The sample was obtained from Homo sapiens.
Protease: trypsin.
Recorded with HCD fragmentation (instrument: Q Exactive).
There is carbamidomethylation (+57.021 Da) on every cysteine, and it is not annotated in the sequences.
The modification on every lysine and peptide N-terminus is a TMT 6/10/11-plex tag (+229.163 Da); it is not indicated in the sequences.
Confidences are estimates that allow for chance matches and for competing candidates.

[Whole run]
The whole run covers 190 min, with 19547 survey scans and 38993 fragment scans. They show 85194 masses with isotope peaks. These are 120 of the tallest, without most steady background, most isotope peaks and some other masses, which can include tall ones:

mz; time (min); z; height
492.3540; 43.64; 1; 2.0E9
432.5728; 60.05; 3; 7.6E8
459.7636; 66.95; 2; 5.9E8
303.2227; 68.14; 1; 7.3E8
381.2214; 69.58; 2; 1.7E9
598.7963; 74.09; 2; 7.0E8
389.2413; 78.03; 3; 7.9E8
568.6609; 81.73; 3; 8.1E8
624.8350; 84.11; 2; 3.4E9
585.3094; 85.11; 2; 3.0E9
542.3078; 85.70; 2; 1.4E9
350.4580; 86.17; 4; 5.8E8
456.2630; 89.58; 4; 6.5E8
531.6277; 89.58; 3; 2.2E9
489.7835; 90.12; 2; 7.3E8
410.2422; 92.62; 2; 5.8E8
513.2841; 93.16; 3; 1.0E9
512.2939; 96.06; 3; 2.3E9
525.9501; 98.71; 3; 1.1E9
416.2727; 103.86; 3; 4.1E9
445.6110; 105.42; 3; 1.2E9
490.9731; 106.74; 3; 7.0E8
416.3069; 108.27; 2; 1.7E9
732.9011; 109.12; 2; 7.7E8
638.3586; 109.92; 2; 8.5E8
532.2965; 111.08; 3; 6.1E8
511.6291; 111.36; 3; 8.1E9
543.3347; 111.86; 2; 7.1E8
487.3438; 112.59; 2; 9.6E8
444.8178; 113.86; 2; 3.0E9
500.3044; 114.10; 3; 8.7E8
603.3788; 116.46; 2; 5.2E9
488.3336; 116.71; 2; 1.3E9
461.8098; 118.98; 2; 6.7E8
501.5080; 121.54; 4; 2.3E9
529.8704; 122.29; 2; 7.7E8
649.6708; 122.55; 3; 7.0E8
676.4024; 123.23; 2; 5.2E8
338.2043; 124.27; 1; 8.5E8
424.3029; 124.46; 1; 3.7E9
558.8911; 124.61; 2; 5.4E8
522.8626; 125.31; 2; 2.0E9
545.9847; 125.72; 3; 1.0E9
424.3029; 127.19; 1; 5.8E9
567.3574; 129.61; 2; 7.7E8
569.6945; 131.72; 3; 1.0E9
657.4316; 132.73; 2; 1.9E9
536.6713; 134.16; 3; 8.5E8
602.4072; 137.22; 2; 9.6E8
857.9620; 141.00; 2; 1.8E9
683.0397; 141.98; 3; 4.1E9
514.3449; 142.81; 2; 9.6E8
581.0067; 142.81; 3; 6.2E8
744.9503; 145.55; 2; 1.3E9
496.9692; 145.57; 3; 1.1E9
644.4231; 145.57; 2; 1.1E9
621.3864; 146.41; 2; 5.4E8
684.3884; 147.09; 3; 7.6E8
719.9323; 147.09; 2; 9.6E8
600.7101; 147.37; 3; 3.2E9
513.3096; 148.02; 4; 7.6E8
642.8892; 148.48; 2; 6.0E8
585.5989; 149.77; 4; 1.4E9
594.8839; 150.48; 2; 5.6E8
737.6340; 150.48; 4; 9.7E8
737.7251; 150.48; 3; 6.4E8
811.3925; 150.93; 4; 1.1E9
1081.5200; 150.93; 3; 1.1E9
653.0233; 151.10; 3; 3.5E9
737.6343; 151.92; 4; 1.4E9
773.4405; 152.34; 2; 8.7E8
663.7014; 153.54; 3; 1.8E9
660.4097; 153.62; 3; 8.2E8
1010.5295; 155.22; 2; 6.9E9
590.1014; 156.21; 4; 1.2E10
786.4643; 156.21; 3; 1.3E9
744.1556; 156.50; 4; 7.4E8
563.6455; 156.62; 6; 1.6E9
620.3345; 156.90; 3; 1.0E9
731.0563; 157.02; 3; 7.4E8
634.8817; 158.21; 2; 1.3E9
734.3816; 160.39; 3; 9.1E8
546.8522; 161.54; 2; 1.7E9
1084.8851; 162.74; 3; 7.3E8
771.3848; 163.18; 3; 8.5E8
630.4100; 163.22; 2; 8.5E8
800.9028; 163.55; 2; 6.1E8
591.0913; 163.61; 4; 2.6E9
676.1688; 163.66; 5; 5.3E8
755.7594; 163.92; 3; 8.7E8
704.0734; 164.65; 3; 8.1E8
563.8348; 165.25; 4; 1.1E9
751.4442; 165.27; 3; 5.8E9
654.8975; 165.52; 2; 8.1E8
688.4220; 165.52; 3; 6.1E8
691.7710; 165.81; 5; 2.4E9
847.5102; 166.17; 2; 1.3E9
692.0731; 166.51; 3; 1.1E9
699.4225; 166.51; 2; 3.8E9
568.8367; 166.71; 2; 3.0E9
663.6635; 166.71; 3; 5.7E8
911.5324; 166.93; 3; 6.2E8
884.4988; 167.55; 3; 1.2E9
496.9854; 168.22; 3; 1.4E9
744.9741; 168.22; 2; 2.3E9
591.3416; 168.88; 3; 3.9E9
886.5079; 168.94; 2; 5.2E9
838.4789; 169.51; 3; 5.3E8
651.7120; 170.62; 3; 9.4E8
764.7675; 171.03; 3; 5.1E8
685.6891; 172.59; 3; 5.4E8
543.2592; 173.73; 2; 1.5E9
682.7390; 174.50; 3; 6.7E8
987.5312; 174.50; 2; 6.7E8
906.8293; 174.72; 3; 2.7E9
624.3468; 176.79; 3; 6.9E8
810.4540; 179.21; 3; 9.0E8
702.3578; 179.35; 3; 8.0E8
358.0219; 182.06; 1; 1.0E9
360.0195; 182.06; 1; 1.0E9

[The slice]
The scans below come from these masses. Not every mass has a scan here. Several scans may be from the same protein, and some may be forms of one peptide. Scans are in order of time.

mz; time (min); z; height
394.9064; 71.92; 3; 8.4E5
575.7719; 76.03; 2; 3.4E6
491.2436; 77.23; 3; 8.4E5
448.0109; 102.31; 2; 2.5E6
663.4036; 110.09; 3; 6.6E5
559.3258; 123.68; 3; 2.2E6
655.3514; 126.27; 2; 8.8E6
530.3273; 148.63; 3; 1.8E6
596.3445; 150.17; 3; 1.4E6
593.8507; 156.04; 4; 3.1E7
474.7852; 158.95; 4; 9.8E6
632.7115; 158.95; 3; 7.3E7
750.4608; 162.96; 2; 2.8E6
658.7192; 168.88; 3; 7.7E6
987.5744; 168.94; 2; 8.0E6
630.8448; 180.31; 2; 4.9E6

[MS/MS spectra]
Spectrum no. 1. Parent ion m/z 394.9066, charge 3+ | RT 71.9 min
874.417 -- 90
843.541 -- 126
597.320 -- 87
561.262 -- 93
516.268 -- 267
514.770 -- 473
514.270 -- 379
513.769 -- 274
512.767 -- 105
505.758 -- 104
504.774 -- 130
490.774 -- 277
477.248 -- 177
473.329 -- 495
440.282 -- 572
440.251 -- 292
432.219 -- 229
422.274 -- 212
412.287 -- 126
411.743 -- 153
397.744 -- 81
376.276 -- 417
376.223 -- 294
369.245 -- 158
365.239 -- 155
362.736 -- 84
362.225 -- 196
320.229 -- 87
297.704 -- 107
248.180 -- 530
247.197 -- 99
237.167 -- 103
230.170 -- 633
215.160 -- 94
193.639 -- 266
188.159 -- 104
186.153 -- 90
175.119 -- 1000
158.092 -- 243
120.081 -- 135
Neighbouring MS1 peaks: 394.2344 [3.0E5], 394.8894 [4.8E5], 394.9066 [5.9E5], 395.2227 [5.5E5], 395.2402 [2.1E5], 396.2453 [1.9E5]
Assigned peaks:
* 175.119 = y1
* 230.170 = tag ion
* 440.282 = b2-NH3
* 516.268 = y4
* 193.639 = b1++
* 158.092 = y1-NH3
* 120.081 = imm(F)
* 362.736 = b5++
Peptide: RAPIGFHR [98%]
Protein: Spermatogenesis-defective protein 39 homolog (VIPAS39, Q9H9C1)

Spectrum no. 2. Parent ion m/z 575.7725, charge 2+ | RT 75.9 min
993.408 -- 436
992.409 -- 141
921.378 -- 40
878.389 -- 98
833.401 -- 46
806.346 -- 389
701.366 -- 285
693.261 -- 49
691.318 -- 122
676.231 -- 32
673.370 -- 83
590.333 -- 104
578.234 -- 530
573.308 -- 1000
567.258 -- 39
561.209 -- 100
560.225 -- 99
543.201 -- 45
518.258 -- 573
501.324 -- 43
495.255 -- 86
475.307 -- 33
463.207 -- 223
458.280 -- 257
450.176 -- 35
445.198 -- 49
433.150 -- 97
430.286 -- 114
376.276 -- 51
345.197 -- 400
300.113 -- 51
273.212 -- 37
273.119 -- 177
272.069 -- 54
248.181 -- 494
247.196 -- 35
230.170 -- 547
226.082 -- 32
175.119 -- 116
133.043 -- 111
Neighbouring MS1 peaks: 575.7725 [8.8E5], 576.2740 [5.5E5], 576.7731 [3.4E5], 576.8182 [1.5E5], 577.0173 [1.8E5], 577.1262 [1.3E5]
Assigned peaks:
* 573.308 = b3
* 230.170 = tag ion
* 578.234 = y4
* 345.197 = b1
* 806.346 = y6
* 701.366 = b4
* 458.280 = b2
* 273.119 = y2-NH3
* 430.286 = a2
* 133.043 = imm(C(cam))
* 561.209 = y4-NH3
* 560.225 = y4-H2O
* 433.150 = y3-NH3
* 673.370 = a4
* 445.198 = internal QCR
* 693.261 = y5
* 567.258 = p-NH3++
* 450.176 = y3
* 676.231 = y5-NH3
Peptide: DLDQCRD [95%]
Protein: Protein S100-A10 (S100A10, P60903)

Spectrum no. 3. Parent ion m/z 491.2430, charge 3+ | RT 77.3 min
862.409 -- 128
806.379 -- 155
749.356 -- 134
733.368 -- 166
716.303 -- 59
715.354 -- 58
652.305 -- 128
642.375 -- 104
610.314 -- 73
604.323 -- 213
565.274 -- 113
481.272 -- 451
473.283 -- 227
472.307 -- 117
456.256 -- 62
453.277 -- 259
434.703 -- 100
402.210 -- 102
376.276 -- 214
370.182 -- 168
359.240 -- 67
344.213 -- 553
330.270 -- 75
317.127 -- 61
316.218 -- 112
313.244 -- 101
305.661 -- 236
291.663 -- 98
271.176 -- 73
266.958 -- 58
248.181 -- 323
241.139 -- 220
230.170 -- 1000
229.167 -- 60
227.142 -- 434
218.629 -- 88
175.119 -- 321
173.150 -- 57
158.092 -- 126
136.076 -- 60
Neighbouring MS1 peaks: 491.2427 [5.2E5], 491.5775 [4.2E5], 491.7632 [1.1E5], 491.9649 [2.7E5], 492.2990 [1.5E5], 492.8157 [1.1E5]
Assigned peaks:
* 230.170 = tag ion
* 344.213 = b1
* 481.272 = b2
* 175.119 = y1
* 453.277 = a2
* 305.661 = b3++
* 473.283 = y4
* 241.139 = b2++
* 604.323 = y5
* 370.182 = b4++
* 733.368 = y6
* 862.409 = y7
* 158.092 = y1-NH3
* 316.218 = a1
* 434.703 = b5++
* 610.314 = b3
* 271.176 = y2-NH3
* 359.240 = y3
* 456.256 = y4-NH3
* 317.127 = internal MNA
* 715.354 = y6-H2O
Peptide: NHEEEMNALR [99%]
Protein: Keratin, type I cytoskeletal 17 (KRT17, Q04695) (or a close relative), a common contaminant

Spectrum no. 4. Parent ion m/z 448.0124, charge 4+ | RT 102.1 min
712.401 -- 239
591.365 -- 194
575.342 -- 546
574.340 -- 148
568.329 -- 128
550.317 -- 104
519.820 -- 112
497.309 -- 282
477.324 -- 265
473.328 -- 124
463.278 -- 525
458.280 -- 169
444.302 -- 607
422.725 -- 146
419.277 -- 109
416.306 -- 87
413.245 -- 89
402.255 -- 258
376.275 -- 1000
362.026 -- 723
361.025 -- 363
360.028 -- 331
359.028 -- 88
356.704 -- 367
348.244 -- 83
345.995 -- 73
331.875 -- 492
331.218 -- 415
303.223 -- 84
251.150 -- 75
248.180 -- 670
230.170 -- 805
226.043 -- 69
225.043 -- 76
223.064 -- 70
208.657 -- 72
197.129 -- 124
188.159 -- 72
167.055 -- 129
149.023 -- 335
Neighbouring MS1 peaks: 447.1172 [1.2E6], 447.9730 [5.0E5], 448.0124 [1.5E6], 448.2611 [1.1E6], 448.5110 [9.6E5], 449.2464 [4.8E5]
Assigned peaks:
* 376.275 = y1
* 230.170 = tag ion
* 444.302 = b2
* 575.342 = b3
* 331.218 = b1
* 356.704 = b4++
* 712.401 = b4
* 413.245 = b5++
* 416.306 = a2
* 303.223 = a1
Peptide: TIMHLM[Oxidation]INNVK selected as M+1 [98%]
Protein: Dynamin-3 (DNM3, Q9UQ16)

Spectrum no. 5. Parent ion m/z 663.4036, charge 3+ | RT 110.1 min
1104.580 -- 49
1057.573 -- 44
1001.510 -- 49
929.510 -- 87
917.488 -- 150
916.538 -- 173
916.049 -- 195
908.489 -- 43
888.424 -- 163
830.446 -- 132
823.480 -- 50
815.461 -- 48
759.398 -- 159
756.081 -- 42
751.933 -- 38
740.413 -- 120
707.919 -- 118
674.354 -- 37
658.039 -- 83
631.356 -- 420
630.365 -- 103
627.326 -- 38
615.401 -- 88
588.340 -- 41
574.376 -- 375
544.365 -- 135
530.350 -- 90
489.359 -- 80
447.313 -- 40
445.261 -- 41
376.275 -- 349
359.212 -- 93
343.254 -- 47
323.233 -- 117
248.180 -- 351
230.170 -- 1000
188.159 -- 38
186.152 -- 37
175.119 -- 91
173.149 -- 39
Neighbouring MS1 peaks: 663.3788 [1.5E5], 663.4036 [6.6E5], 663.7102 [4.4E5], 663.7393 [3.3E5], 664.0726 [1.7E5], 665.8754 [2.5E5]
Assigned peaks:
* 230.170 = tag ion
* 574.376 = y3
* 376.275 = y1
* 830.446 = b6
* 707.919 = b9++
* 630.365 = b4
* 530.350 = y5++
* 615.401 = y7++
* 929.510 = b7
* 823.480 = y11++
* 343.254 = b1
* 1057.573 = b8
Peptide: LSAEEAVQKPTK [99%]
Protein: Neurobeachin-like protein 1 (NBEAL1, Q6ZS30)

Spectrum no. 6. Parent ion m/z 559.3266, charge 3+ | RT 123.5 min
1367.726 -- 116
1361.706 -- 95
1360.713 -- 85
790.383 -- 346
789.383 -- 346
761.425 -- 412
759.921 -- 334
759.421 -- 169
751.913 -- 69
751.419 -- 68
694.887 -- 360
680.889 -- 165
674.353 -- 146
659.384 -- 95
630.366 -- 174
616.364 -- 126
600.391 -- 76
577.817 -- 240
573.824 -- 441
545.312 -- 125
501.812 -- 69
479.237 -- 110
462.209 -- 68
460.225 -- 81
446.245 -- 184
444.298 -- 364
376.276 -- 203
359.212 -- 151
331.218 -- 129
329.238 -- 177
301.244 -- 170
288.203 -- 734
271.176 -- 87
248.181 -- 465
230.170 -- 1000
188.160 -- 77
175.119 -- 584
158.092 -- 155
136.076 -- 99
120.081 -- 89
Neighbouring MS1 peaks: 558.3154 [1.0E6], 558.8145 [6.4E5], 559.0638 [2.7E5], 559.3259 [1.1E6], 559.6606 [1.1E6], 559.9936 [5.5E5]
Assigned peaks:
* 230.170 = tag ion
* 288.203 = y2
* 175.119 = y1
* 573.824 = b6++
* 444.298 = y5++
* 694.887 = b8++
* 790.383 = b5 13C
* 789.383 = b5
* 446.245 = b2
* 630.366 = b7++
* 158.092 = y1-NH3
* 359.212 = b1
* 674.353 = b4
* 331.218 = a1
* 545.312 = b3
* 659.384 = y9++
* 271.176 = y2-NH3
* 600.391 = internal KLE
* 501.812 = y6++
Peptide: ESVEDKLELR [99%]
Protein: THO complex subunit 7 (THOC7, Q6I9Y2)

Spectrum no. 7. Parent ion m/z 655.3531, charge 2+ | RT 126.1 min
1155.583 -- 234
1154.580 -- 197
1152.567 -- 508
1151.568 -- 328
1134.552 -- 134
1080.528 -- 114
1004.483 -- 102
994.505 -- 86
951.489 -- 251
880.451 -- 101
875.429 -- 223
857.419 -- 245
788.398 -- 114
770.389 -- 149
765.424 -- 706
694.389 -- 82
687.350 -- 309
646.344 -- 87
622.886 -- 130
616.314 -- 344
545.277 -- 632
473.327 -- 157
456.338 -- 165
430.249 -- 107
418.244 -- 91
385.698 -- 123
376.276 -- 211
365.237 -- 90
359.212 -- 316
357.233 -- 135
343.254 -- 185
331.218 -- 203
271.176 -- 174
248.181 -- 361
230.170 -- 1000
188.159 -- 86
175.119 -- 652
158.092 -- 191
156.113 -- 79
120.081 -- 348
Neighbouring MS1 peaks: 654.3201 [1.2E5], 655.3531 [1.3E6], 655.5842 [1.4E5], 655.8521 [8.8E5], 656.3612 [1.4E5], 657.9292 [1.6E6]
Assigned peaks:
* 230.170 = tag ion
* 765.424 = y7
* 175.119 = y1
* 545.277 = b3
* 120.081 = imm(F)
* 616.314 = b4
* 359.212 = b1
* 687.350 = b5
* 951.489 = y9
* 857.419 = b7-H2O
* 875.429 = b7
* 331.218 = a1
* 158.092 = y1-NH3
* 271.176 = y2-NH3
* 770.389 = b6-H2O
* 788.398 = b6
* 430.249 = b2
* 1004.483 = b8-H2O
* 880.451 = y8
* 418.244 = y3-NH3
* 646.344 = p-H2O++
* 694.389 = y6
Peptide: EADAATSFLR [99%]
Protein: Ankyrin-1 (ANK1, P16157)

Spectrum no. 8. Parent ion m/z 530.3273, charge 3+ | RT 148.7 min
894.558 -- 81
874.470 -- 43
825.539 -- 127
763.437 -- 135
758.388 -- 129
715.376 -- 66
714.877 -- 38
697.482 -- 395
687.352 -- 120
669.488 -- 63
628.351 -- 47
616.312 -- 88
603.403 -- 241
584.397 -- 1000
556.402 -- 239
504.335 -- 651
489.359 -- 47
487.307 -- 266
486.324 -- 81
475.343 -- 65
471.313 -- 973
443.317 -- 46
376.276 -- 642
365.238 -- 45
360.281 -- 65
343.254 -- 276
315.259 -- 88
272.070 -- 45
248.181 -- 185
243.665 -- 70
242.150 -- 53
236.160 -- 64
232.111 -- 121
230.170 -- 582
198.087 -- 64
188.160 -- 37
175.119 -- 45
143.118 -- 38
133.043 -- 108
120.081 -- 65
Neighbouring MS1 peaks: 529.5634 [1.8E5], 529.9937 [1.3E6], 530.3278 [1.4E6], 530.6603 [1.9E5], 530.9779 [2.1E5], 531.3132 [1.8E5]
Assigned peaks:
* 584.397 = b3
* 471.313 = b2
* 504.335 = y2
* 376.276 = y1
* 230.170 = tag ion
* 697.482 = b4
* 343.254 = b1
* 487.307 = y2-NH3
* 603.403 = y3
* 556.402 = a3
* 763.437 = y4
* 825.539 = b5
* 133.043 = imm(C(cam))
* 315.259 = a1
* 486.324 = y2-H2O
* 669.488 = a4
* 242.150 = internal QL
* 443.317 = a2
* 874.470 = y5-NH3
Peptide: IQLLQCVQK selected as M+1 [99%]
Protein: Neurobeachin-like protein 1 (NBEAL1, Q6ZS30)

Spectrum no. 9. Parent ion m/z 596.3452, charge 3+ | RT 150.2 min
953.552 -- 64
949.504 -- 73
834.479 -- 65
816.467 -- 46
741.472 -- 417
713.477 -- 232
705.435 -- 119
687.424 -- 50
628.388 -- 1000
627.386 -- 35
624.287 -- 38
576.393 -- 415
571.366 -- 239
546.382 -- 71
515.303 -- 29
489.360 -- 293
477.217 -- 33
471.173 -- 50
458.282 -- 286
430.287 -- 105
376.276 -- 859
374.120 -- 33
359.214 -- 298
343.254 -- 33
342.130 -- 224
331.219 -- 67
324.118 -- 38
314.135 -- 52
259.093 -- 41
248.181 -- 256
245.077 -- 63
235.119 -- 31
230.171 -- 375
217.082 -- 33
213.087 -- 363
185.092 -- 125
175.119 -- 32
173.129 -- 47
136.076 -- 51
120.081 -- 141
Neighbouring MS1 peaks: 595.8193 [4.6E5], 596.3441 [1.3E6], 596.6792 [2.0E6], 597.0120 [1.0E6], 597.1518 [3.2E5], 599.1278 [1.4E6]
Assigned peaks:
* 628.388 = b4
* 376.276 = y1
* 741.472 = b5
* 576.393 = y3
* 230.171 = tag ion
* 213.087 = internal PD
* 359.214 = b1
* 489.360 = y2
* 458.282 = b2
* 571.366 = b3
* 713.477 = a5
* 342.130 = internal PDE
* 185.092 = internal PD-CO
* 705.435 = y4
* 430.287 = a2
* 949.504 = y6
* 331.219 = a1
* 834.479 = y5
* 953.552 = b7
* 245.077 = internal DE
* 471.173 = internal PDEE
* 687.424 = y4-H2O
* 816.467 = y5-H2O
* 259.093 = internal EE
* 324.118 = internal PDE-H2O
* 374.120 = internal DEE
* 217.082 = internal ES
Peptide: EVLGLPDEESIK [99%]
Protein: ABC-type organic anion transporter ABCA8 (ABCA8, O94911)

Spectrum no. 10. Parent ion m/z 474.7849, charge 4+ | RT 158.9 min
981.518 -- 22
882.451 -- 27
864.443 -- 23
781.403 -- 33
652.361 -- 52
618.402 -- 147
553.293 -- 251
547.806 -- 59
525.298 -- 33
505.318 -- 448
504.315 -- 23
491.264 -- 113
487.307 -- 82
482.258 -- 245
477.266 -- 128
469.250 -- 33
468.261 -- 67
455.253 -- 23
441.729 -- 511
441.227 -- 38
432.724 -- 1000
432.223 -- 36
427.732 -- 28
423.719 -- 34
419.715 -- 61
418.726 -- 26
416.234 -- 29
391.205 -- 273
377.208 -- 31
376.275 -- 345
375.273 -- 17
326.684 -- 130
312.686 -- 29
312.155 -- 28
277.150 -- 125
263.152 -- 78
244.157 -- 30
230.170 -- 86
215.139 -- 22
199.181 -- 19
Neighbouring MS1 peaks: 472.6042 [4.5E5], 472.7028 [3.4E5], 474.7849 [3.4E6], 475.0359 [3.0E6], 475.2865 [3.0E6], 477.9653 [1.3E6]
Assigned peaks:
* 432.724 = b6-H2O++
* 441.729 = b6++
* 505.318 = y2
* 376.275 = y1
* 391.205 = b5++
* 553.293 = b3
* 482.258 = b7-H2O++
* 618.402 = y3
* 326.684 = b4++
* 277.150 = b3++
* 491.264 = b7++
* 230.170 = tag ion
* 487.307 = y2-H2O
* 547.806 = b8++
* 652.361 = b4
* 525.298 = a3
* 781.403 = b5
* 244.157 = y2-H2O++
* 416.234 = b2
* 882.451 = b6
* 864.443 = b6-H2O
* 981.518 = b7
Peptide: EGHVETVLALLEK [99%]
Protein: Ankyrin-1 (ANK1, P16157)

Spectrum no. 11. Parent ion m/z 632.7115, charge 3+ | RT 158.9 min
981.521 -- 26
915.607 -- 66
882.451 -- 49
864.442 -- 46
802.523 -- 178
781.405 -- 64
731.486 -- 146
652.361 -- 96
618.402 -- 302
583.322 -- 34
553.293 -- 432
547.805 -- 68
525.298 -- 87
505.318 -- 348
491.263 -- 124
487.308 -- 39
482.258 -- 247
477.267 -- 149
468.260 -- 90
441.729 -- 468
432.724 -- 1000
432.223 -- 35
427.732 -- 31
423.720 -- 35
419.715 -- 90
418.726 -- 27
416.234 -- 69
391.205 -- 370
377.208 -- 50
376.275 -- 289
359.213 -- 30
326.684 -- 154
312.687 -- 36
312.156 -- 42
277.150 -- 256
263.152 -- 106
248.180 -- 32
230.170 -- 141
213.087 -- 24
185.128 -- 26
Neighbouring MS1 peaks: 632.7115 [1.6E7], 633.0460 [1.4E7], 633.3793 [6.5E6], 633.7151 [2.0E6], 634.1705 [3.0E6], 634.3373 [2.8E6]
Same neutral mass as scan 10, in a different charge state and at about the same time. Recurring here: scan 10's b6, b6++, b7, b7++, b8++, y1, y2 and y3.
Assigned peaks:
* 432.724 = b6-H2O++
* 441.729 = b6++
* 553.293 = b3
* 391.205 = b5++
* 505.318 = y2
* 618.402 = y3
* 376.275 = y1
* 277.150 = b3++
* 482.258 = b7-H2O++
* 802.523 = y5
* 326.684 = b4++
* 731.486 = y4
* 230.170 = tag ion
* 491.263 = b7++
* 652.361 = b4
* 525.298 = a3
* 416.234 = b2
* 547.805 = b8++
* 915.607 = y6
* 781.405 = b5
* 882.451 = b6
* 864.442 = b6-H2O
* 487.308 = y2-H2O
* 583.322 = b9++
* 359.213 = b1
* 981.521 = b7
* 185.128 = internal LA
Peptide: EGHVETVLALLEK [99%]
Protein: Ankyrin-1 (ANK1, P16157)

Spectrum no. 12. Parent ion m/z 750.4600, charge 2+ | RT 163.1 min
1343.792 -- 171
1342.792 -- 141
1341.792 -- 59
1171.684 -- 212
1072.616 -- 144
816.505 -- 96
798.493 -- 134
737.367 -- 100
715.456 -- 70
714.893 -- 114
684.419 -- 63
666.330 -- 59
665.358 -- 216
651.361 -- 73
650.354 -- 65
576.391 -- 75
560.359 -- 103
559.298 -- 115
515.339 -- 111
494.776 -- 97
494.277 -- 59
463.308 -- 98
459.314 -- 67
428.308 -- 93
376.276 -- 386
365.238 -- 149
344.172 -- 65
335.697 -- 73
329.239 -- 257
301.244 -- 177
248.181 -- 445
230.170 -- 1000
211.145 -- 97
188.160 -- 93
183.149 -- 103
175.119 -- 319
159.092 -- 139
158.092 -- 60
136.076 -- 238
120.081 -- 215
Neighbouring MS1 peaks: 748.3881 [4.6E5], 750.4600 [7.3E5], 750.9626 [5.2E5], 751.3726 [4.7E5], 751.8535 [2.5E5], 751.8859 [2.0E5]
Assigned peaks:
* 230.170 = tag ion
* 175.119 = y1
* 329.239 = b1
* 1171.684 = y10
* 301.244 = a1
* 1072.616 = y9
* 159.092 = imm(W)
* 798.493 = b6-H2O
* 515.339 = b3
* 816.505 = b6
* 428.308 = b2
* 715.456 = b5
* 344.172 = y2-NH3
* 684.419 = y5
* 158.092 = y1-NH3
Peptide: VVSLSTPIIWR [99%]
Protein: Testis-specific Y-encoded-like protein 1 (TSPYL1, Q9H0U9)

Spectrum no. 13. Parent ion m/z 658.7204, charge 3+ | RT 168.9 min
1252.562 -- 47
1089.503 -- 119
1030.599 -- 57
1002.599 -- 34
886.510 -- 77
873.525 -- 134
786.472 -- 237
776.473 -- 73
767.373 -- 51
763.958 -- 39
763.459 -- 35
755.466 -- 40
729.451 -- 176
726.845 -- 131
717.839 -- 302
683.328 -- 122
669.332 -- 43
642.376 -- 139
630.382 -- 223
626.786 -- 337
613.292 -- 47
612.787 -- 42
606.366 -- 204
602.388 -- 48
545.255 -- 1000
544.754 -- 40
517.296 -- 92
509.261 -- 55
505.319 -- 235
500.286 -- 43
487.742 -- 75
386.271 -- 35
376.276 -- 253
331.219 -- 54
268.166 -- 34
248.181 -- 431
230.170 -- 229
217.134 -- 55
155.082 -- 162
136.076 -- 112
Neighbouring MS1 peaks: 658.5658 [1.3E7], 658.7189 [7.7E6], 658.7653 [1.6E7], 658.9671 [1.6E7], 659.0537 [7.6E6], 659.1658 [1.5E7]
Assigned peaks:
* 376.276 = y1
* 786.472 = b5
* 505.319 = y2
* 230.170 = tag ion
* 630.382 = b3
* 606.366 = y3
* 729.451 = b4
* 873.525 = y6
* 517.296 = b2
* 776.473 = y5
* 1030.599 = b7
* 331.219 = b1
* 602.388 = a3
* 268.166 = internal PGI
* 1002.599 = a7
Peptide: TWLVGPFAPGITEK [99%]
Protein: Perilipin-3 (PLIN3, O60664)

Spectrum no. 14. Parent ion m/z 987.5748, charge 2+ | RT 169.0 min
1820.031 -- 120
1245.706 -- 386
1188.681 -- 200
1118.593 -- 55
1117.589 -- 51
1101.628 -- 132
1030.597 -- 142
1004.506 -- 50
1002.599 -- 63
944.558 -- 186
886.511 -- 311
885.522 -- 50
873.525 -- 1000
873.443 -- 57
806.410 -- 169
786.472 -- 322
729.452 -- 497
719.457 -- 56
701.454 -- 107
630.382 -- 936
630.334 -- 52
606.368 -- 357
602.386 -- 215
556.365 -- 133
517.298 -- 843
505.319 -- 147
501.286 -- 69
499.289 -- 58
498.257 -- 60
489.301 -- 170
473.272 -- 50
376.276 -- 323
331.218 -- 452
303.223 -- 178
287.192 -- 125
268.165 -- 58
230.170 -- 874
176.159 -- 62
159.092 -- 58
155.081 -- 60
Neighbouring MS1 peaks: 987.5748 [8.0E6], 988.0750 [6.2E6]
The same neutral mass as scan 13, in a different charge state and at about the same time. Recurring here: scan 13's b3, b4, b5, b7, y1, y2, y3 and y6.
Assigned peaks:
* 873.525 = y6
* 630.382 = b3
* 230.170 = tag ion
* 517.298 = b2
* 729.452 = b4
* 331.218 = b1
* 1245.706 = y10
* 606.368 = y3
* 376.276 = y1
* 786.472 = b5
* 602.386 = a3
* 1188.681 = y9
* 944.558 = y7
* 303.223 = a1
* 489.301 = a2
* 505.319 = y2
* 1030.597 = b7
* 1101.628 = b8
* 701.454 = a4
* 1002.599 = a7
* 155.081 = internal GP
* 498.257 = internal PGITE
* 268.165 = internal PGI
* 159.092 = imm(W)
* 499.289 = b2-H2O
* 719.457 = y4
Peptide: TWLVGPFAPGITEK [99%]
Protein: Perilipin-3 (PLIN3, O60664)

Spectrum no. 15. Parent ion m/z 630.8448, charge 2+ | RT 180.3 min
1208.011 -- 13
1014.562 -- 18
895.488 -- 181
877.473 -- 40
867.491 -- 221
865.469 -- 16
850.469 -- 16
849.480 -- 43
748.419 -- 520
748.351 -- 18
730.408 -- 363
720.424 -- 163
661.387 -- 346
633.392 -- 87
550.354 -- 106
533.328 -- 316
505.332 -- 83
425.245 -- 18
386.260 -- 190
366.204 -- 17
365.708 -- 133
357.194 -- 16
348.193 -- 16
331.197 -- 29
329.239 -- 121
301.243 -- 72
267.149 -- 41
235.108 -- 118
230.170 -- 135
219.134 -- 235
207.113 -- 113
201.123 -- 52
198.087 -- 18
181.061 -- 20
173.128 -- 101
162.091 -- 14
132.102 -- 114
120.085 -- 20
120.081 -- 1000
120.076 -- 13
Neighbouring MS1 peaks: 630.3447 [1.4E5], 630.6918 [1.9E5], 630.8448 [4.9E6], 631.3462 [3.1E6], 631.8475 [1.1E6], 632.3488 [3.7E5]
Assigned peaks:
* 120.081 = imm(F)
* 748.419 = b5
* 730.408 = b5-H2O
* 661.387 = b4
* 533.328 = b3
* 219.134 = y2
* 867.491 = a6
* 386.260 = b2
* 895.488 = b6
* 720.424 = a5
* 230.170 = tag ion
* 329.239 = b1
* 235.108 = internal SF
* 132.102 = y1
* 207.113 = internal SF-CO
* 633.392 = a4
* 505.332 = a3
* 301.243 = a1
* 201.123 = y2-H2O
* 877.473 = b6-H2O
* 366.204 = y3
* 348.193 = y3-H2O
Peptide: VGFQSFFSL [99%]
Protein: Protein S100-A10 (S100A10, P60903)

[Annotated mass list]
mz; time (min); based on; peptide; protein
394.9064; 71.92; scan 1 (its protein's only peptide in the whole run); RAPIGFHR; VIPAS39 (rests on one peptide)
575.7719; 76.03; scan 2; DLDQCRD; S100A10
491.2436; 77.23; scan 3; NHEEEMNALR; KRT17 (or a close relative), a contaminant
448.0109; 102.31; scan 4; TIMHLM[Oxidation]INNVK selected as M+1; DNM3
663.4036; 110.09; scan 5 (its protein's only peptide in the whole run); LSAEEAVQKPTK; NBEAL1 (rests on one peptide)
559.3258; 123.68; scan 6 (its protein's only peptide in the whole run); ESVEDKLELR; THOC7 (rests on one peptide)
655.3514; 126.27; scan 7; EADAATSFLR; ANK1
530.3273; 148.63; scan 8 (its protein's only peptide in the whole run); IQLLQCVQK selected as M+1; NBEAL1 (rests on one peptide)
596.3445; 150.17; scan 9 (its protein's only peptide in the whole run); EVLGLPDEESIK; ABCA8 (rests on one peptide)
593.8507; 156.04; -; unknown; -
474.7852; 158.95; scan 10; EGHVETVLALLEK; ANK1
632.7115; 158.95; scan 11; EGHVETVLALLEK; ANK1
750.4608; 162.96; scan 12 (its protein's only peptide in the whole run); VVSLSTPIIWR; TSPYL1 (rests on one peptide)
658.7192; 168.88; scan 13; TWLVGPFAPGITEK; PLIN3
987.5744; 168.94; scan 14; TWLVGPFAPGITEK; PLIN3
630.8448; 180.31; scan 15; VGFQSFFSL; S100A10

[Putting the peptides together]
- Scans 2 and 15: 2 peptides of Protein S100-A10 (S100A10, P60903). These scans cover residues 58-64 and 67-75 of its 97 residues.
- Scans 5 and 8: 2 peptides of Neurobeachin-like protein 1 (NBEAL1, Q6ZS30). These scans cover residues 69-77 and 2285-2296 of its 2694 residues.
- Scans 7, 10 and 11: 2 peptides of Ankyrin-1 (ANK1, P16157). These scans cover residues 9-18 and 513-525 of its 1881 residues.